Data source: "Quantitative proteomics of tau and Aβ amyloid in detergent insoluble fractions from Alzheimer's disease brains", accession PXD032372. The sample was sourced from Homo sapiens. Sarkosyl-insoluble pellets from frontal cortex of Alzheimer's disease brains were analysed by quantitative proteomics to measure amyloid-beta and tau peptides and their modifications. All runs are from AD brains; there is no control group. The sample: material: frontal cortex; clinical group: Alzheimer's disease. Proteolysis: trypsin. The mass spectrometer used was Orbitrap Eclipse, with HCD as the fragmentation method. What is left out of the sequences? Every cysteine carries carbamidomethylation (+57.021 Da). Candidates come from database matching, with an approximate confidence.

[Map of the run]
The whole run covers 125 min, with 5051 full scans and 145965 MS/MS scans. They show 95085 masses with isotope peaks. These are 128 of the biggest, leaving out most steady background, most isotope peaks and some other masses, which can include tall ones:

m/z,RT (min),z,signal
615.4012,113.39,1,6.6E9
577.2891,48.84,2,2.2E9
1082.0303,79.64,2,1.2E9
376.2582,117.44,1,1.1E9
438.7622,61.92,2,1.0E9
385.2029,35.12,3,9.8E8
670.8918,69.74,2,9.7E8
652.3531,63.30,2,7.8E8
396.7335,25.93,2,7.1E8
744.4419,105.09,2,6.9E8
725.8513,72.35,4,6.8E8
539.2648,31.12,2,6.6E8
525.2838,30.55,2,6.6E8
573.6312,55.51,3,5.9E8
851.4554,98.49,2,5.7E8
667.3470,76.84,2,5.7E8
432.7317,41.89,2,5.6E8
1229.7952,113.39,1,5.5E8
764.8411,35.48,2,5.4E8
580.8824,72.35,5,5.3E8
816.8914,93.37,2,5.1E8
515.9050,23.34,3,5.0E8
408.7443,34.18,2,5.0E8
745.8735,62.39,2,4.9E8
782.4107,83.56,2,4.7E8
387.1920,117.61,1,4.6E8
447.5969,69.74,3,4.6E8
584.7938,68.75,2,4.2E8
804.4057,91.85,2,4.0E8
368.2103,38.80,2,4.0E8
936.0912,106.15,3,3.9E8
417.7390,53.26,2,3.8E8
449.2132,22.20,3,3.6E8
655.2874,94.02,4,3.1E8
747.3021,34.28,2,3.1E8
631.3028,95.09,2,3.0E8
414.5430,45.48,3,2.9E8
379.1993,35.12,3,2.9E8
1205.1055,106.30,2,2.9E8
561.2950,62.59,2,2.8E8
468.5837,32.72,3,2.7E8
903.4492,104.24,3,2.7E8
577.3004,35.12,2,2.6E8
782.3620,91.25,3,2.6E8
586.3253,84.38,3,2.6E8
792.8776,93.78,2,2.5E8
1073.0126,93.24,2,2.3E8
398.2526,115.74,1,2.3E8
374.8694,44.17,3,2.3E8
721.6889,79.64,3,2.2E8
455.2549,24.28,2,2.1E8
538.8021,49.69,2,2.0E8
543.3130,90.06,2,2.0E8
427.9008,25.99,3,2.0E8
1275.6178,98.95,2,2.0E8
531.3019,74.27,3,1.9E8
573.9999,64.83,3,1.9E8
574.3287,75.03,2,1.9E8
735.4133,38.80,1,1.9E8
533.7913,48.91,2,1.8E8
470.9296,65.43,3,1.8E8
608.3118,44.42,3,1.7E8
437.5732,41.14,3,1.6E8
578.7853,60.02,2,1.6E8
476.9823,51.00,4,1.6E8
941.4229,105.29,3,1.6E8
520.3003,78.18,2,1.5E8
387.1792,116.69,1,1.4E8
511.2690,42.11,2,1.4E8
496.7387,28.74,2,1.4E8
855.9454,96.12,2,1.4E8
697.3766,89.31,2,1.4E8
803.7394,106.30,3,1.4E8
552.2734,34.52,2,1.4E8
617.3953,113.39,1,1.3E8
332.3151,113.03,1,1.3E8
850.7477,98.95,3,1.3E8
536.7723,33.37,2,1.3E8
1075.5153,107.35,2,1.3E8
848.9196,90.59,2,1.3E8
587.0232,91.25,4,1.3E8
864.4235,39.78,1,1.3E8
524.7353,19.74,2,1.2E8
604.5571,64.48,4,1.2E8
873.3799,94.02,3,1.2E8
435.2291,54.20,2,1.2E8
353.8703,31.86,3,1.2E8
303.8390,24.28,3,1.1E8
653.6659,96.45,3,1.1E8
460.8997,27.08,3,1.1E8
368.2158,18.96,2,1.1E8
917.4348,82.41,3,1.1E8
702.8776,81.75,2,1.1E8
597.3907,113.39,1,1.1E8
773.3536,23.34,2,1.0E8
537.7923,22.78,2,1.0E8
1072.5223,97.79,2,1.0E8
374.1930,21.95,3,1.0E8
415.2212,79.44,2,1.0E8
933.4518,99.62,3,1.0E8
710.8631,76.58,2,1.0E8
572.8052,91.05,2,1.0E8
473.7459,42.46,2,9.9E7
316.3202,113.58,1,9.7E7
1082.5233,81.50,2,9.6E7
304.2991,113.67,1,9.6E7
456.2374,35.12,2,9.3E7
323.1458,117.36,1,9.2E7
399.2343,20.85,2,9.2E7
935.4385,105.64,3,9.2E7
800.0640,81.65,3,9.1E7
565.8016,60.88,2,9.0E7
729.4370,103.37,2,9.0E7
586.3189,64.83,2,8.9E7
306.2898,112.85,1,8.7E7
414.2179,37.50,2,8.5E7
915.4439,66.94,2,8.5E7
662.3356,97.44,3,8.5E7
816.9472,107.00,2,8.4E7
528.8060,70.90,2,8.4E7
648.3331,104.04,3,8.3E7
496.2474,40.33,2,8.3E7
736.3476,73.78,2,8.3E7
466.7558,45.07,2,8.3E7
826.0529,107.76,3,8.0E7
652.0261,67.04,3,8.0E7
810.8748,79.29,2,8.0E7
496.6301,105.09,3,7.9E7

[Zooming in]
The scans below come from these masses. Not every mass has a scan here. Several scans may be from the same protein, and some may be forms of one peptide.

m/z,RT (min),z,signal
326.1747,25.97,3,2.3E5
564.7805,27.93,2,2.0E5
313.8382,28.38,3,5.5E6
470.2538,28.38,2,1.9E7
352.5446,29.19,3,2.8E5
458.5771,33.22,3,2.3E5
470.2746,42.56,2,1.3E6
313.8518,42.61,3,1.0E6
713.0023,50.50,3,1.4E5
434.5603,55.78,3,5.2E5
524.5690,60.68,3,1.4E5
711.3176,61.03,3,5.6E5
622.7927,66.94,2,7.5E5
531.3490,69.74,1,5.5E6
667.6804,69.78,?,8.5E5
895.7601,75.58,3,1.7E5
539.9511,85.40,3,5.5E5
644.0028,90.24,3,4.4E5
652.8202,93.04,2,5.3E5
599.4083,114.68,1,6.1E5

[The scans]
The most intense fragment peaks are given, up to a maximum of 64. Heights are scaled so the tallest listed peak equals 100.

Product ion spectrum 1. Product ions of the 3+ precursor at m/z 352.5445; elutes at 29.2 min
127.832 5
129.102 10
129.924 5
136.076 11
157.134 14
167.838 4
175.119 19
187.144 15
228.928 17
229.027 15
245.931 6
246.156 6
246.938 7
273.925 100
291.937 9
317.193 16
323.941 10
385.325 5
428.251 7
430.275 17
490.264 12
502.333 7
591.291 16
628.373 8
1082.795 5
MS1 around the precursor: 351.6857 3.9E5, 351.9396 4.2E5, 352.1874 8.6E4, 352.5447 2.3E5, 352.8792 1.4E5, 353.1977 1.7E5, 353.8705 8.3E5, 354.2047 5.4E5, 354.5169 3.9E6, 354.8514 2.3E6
Peak identities:
- 175.119: y1
- 430.275: y4
- 317.193: y3
- 157.134: a2
- 628.373: y6
- 428.251: b4
- 246.156: y2
First choice: ALKDPTLAAR (confident)

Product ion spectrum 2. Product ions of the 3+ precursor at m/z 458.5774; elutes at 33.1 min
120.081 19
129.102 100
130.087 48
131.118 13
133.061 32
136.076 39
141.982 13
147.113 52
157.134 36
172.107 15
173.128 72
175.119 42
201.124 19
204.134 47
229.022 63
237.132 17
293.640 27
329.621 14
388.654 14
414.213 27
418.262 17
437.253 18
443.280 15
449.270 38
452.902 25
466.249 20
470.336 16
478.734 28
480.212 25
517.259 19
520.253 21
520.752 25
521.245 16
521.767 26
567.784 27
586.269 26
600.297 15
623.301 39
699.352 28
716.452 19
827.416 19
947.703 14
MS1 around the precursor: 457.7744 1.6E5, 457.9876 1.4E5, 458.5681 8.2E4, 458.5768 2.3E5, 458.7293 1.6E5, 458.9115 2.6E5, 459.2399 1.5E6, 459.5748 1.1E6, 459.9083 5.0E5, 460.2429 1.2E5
Peak identities:
- 129.102: y1-H2O
- 147.113: y1
- 130.087: y1-NH3
- 204.134: y2
- 136.076: imm. Y
- 478.734: b7++
- 699.352: b5
- 414.213: b6++
- 293.640: b4++
- 586.269: b4
- 520.752: b8-NH3++
- 452.902: prec-NH3+++
- 520.253: b8-H2O++
- 201.124: y4-NH3++
- 827.416: b6
- 418.262: y4
First choice: HRYELQETLGK (confident)

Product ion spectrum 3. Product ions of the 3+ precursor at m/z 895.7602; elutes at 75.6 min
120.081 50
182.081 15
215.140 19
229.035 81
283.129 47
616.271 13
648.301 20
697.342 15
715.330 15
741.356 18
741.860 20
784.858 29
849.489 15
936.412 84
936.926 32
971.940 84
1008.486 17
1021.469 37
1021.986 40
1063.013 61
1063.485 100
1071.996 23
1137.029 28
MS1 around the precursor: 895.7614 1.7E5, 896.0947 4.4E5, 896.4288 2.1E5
Peak identities:
- 1063.485: b20-NH3++
- 936.412: b17++
- 971.940: b18++
- 120.081: imm. F
- 283.129: y2
- 1021.469: b19++
- 784.858: b14++
- 1137.029: b21-NH3++
- 1071.996: b20++
- 741.860: b13++ iso1
- 215.140: internal IT
- 741.356: b13++
- 1008.486: b8
- 182.081: y1
First choice: SRQELEQHSVDTASTSDAVTFITY (probable)

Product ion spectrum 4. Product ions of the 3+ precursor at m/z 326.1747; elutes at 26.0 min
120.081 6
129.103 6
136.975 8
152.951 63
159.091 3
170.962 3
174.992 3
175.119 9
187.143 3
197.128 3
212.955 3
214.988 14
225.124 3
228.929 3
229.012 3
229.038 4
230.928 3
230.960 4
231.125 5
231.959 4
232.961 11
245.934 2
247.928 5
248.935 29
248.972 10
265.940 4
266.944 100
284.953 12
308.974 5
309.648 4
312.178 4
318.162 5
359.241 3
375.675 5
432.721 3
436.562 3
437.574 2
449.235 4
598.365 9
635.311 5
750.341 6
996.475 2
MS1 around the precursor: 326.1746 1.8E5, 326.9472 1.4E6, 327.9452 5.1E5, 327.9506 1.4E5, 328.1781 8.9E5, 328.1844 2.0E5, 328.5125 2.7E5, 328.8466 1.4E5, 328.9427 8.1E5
Peak identities:
- 175.119: y1
- 750.341: y5
- 375.675: y5++
- 318.162: y4++
- 635.311: y4
- 449.235: y3
- 312.178: y2
- 309.648: y4-NH3++
- 159.091: imm. W
- 225.124: y3++
First choice: IIDWHHR (probable)

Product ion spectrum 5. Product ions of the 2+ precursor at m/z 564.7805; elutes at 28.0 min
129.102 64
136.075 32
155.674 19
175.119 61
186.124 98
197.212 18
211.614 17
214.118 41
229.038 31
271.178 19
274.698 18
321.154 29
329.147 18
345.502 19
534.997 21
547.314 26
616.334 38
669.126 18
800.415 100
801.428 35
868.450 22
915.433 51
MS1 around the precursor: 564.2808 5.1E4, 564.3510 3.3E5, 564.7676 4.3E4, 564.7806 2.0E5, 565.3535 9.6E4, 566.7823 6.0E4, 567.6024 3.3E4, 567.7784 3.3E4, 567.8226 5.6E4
Peak identities:
- 800.415: y8
- 186.124: a2
- 129.102: y1-H2O
- 915.433: y9
- 214.118: b2
- 616.334: y6
- 329.147: b3
First choice: NVDPSPVGESK (probable)

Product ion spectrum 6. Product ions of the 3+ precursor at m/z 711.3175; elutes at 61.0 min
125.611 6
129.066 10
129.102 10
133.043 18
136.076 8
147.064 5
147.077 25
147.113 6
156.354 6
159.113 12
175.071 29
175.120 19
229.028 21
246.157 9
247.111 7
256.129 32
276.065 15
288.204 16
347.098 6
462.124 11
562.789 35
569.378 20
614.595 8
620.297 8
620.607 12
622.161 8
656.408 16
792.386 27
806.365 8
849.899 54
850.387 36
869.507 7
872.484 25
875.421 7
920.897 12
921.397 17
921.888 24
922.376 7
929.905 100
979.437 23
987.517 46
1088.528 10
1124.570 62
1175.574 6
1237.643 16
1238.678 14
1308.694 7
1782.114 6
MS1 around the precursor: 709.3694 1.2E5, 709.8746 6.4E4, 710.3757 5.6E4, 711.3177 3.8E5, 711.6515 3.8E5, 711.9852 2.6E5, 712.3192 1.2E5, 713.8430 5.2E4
Peak identities:
- 929.905: y16++
- 1124.570: y10
- 849.899: y15++
- 987.517: y9
- 562.789: y10++
- 256.129: b3-H2O
- 175.071: b2
- 792.386: y14++
- 147.077: a2
- 872.484: y8
- 979.437: y17++
- 569.378: y5
- 175.120: y1
- 133.043: imm. C(cam)
- 921.397: y16-NH3++
- 1237.643: y11
- 656.408: y6
- 276.065: internal CD
- 920.897: y16-H2O++
- 246.157: y2
- 1308.694: y12
First choice: SSVCDCDALHDSESPLLAR (confident)

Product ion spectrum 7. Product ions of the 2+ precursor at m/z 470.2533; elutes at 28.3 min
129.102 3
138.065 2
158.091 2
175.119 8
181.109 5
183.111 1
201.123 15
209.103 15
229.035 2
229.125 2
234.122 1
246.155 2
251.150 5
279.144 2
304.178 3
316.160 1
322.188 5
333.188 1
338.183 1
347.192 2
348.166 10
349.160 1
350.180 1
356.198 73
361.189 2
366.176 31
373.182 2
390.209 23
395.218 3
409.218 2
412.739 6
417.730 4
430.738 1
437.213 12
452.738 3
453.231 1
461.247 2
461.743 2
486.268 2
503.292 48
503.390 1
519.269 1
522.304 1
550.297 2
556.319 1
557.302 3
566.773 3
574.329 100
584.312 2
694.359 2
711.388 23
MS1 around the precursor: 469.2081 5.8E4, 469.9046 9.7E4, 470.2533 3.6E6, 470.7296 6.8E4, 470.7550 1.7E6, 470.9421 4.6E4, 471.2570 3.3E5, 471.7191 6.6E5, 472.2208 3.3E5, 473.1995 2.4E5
Peak identities:
- 574.329: y6
- 503.292: y5
- 366.176: b5
- 437.213: b6
- 348.166: b5-H2O
- 175.119: y1
- 557.302: y6-NH3
- 158.091: y1-NH3
- 246.155: y2
- 409.218: a6
- 461.247: prec-H2O++
- 486.268: y5-NH3
- 461.743: prec-NH3++
- 338.183: a5
- 316.160: y3-NH3
- 333.188: y3
- 556.319: y6-H2O
First choice: GGPGPAVASAR (confident)

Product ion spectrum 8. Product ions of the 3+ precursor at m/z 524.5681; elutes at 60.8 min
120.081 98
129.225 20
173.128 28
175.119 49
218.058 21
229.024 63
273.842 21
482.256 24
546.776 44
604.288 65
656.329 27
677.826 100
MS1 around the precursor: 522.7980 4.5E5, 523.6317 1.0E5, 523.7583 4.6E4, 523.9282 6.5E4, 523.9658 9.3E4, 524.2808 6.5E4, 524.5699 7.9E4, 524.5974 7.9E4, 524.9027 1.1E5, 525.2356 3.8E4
Peak identities:
- 677.826: y10++
- 120.081: imm. F
- 604.288: y9++
- 175.119: y1
- 546.776: y8++
- 482.256: y7++
- 218.058: b2
First choice: GCFDEFNRLEER (probable)

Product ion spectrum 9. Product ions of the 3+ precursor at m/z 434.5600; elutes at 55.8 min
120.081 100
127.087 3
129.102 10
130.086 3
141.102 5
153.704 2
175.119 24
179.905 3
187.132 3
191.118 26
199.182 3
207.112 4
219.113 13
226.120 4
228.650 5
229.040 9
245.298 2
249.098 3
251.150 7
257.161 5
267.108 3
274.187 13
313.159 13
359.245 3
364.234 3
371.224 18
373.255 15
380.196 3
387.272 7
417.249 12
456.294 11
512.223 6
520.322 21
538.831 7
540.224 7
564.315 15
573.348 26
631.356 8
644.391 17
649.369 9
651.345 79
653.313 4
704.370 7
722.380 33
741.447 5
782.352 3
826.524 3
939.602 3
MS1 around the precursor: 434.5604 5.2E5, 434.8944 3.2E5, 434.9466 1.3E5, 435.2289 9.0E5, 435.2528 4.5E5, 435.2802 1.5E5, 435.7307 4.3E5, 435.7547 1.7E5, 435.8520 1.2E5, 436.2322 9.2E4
Peak identities:
- 120.081: imm. F
- 175.119: y1
- 520.322: y4
- 373.255: y3
- 274.187: y2
- 649.369: y5
- 631.356: y5-H2O
- 540.224: b4
- 257.161: y2-NH3
- 653.313: b5
- 782.352: b6
- 187.132: y3++
- 380.196: b3
First choice: LEHCIEFVVR (confident)

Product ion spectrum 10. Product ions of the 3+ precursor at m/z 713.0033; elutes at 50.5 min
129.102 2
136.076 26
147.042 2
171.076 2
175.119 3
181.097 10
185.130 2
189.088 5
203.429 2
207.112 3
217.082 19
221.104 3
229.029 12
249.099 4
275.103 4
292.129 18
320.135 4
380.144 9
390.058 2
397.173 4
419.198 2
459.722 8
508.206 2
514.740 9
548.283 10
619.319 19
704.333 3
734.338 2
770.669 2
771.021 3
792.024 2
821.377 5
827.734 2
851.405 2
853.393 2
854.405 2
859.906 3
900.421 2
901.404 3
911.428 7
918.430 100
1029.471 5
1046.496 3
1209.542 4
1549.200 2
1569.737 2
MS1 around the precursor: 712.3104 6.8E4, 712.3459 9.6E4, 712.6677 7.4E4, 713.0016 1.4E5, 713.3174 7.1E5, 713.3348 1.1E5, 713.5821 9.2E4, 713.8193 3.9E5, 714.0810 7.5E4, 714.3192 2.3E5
Peak identities:
- 918.430: y8
- 619.319: b6
- 217.082: internal SE
- 459.722: y8++
- 1029.471: b10-H2O
- 821.377: y7
- 189.088: internal SE-CO
- 249.099: b2-H2O
- 901.404: y8-NH3
- 900.421: y8-H2O
First choice: EHGVVPQADNATPSERFEGP (possible)

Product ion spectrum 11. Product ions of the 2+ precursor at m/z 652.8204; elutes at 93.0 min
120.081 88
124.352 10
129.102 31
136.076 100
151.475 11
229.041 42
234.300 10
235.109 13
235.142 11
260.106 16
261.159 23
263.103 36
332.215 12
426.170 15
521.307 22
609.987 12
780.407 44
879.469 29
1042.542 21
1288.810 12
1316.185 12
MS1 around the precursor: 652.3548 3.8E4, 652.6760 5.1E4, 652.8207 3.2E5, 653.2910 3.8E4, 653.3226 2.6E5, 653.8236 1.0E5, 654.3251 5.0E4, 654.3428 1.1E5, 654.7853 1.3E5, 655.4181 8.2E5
Peak identities:
- 136.076: imm. Y
- 120.081: imm. F
- 780.407: y6
- 263.103: b2
- 129.102: y1-H2O
- 879.469: y7
- 261.159: y2
- 521.307: y4
- 1042.542: y8
- 260.106: internal MQ
- 426.170: b3
- 235.109: a2
First choice: FDYVMQFLNK (confident)

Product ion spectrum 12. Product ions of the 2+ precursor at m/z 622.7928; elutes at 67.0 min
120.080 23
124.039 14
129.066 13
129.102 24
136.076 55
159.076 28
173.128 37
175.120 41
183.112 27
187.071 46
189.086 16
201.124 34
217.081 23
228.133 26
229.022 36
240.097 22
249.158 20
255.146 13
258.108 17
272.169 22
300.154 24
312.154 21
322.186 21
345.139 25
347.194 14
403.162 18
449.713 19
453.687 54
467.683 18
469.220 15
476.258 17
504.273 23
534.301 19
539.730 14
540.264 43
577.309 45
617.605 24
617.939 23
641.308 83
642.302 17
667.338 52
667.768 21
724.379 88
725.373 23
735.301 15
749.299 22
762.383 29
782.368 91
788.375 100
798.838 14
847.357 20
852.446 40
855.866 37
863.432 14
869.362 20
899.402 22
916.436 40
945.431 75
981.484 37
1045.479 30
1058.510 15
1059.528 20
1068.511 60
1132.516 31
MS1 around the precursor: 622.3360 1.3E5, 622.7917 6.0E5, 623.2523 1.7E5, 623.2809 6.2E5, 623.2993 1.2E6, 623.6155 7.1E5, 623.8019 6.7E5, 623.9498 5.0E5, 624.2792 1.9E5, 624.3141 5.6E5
Peak identities:
- 782.368: y6
- 945.431: y7
- 136.076: imm. Y
- 667.338: y5
- 187.071: b2
- 175.120: y1
- 159.076: a2
- 300.154: b3
- 504.273: y4
- 1058.510: y8
First choice: GELYDYISER (confident)

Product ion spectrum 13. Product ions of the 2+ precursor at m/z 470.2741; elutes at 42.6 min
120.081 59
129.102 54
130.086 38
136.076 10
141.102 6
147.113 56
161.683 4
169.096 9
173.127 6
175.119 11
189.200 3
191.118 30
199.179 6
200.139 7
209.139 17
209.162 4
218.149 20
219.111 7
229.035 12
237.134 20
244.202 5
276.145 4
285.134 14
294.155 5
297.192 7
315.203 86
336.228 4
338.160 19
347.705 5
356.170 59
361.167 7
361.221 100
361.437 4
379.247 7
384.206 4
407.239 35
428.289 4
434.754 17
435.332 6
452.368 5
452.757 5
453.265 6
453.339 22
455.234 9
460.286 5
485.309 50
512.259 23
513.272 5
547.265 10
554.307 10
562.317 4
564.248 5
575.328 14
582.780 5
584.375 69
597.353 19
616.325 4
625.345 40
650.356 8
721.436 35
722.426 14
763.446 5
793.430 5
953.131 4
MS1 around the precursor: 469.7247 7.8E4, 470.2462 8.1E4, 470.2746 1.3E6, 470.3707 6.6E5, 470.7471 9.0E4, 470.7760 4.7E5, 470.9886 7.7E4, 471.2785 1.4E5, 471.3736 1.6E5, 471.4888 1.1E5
Peak identities:
- 361.221: y7++
- 315.203: y3
- 584.375: y6
- 356.170: b3
- 120.081: imm. F
- 147.113: y1
- 129.102: y1-H2O
- 485.309: y5
- 625.345: b6
- 130.086: y1-NH3
- 721.436: y7
- 407.239: internal HVGL
- 191.118: a2
- 512.259: b5
- 237.134: internal HV
- 218.149: y2
- 338.160: b3-H2O
- 597.353: a6
- 434.754: y8++
- 209.139: internal HV-CO
- 285.134: internal FH
- 169.096: internal PA
- 455.234: b4
- 297.192: y3-H2O
- 219.111: b2
- 200.139: y2-H2O
- 141.102: internal PA-CO
- 294.155: internal HVG
- 793.430: b8
- 428.289: y4
First choice: AFHVGLPAK (confident)

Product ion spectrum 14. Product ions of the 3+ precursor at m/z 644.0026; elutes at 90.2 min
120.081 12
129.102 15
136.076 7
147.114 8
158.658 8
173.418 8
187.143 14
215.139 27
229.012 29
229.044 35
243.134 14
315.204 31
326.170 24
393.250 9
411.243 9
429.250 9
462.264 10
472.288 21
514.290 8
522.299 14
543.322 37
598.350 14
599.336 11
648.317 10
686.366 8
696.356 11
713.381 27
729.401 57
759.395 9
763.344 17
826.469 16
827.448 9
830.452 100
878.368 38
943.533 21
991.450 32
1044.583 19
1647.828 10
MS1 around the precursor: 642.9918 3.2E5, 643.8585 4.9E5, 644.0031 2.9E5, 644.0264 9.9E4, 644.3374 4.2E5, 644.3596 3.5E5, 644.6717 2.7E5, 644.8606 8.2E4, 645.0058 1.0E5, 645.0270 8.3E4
Peak identities:
- 878.368: y7
- 991.450: y8
- 713.381: b6
- 763.344: y6
- 826.469: b7
- 129.102: y1-H2O
- 599.336: b5
- 696.356: b6-NH3
- 648.317: y5
- 147.114: y1
First choice: DLKLENILLDDNCNIK (confident)

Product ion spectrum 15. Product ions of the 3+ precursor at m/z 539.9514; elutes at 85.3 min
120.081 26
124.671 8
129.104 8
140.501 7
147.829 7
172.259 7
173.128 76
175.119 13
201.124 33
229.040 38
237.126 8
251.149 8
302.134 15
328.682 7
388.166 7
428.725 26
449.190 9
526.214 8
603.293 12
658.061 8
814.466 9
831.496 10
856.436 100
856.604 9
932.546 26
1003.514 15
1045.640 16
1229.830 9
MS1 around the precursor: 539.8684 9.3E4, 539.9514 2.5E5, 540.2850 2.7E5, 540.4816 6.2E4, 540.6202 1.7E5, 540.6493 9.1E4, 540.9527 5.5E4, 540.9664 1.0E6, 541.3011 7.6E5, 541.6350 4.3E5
Peak identities:
- 856.436: y7
- 173.128: a2
- 201.124: b2
- 428.725: y7++
- 120.081: imm. F
- 1003.514: y8
- 302.134: internal SDV
- 175.119: y1
- 603.293: y4
First choice: SLLSDVFPGVQYHR (probable)

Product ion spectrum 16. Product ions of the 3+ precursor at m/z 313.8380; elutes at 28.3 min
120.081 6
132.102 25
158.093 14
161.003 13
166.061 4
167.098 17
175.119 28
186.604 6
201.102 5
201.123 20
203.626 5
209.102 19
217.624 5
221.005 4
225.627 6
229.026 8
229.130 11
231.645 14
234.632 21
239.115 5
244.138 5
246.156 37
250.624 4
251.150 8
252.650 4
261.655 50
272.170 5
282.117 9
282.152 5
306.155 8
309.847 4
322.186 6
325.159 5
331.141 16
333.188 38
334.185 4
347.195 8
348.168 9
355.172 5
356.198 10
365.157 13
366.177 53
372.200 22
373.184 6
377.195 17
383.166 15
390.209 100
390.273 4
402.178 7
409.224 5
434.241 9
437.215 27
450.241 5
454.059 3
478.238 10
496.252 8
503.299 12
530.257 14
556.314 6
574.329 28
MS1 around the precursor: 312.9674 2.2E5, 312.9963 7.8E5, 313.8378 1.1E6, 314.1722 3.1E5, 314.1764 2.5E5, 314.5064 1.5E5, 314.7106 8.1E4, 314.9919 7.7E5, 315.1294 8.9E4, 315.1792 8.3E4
Same neutral mass as scan 7, at another charge and at about the same time. Recurring here: that scan's b5, b6, y1, y2, y3, y5 and y6.
Peak identities:
- 366.177: b5
- 333.188: y3
- 246.156: y2
- 574.329: y6
- 175.119: y1
- 437.215: b6
- 167.098: y3++
- 158.093: y1-NH3
- 503.299: y5
- 229.130: y2-NH3
- 348.168: b5-H2O
First choice: GGPGPAVASAR (probable)

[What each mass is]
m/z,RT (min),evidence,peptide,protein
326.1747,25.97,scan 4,IIDWHHR,NUAK1
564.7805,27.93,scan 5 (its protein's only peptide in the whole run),NVDPSPVGESK,TBC1D1 (rests on one peptide)
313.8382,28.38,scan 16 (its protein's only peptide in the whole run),GGPGPAVASAR,ZFTA (rests on one peptide)
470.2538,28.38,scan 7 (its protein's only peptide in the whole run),GGPGPAVASAR,ZFTA (rests on one peptide)
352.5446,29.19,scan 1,ALKDPTLAAR,NTRK3
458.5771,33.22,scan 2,HRYELQETLGK,NUAK1
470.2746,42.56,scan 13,AFHVGLPAK,GLS (or a close relative)
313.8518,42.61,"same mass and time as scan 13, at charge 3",AFHVGLPAK,GLS (or a close relative)
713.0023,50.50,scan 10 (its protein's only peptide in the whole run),EHGVVPQADNATPSERFEGP (uncertain),"DNAJC2, if the peptide is right (rests on one peptide)"
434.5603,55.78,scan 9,LEHCIEFVVR,NTRK3
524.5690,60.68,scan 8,GCFDEFNRLEER,DYNC1H1
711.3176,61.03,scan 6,SSVCDCDALHDSESPLLAR,NUAK1
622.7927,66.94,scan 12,GELYDYISER,NUAK1
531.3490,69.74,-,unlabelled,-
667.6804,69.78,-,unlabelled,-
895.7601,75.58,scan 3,SRQELEQHSVDTASTSDAVTFITY,DYNC1H1
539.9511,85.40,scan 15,SLLSDVFPGVQYHR,DYNC1H1
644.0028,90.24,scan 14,DLKLENILLDDNCNIK,NUAK1
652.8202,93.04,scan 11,FDYVMQFLNK,GLS
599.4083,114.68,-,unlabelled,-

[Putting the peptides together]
- Scans 1 and 9: 2 peptides of NT-3 growth factor receptor (NTRK3, Q16288). These scans cover residues 317-326 and 573-582 of its 839 residues.
- Scans 2, 4, 6, 12 and 14: 5 peptides of NUAK family SNF1-like kinase 1 (NUAK1, O60285). These scans cover residues 53-63, 138-147, 178-193 and 312-337 of its 661 residues.
- Scans 3, 8 and 15: 3 peptides of Cytoplasmic dynein 1 heavy chain 1 (DYNC1H1, Q14204). These scans cover residues 1149-1172, 1955-1966 and 2159-2172 of its 4646 residues.
- Scans 11 and 13: 2 peptides of Glutaminase kidney isoform, mitochondrial (GLS, O94925). These scans cover residues 355-364 and 473-481 of its 669 residues. 1 of the peptides could also come from a close relative.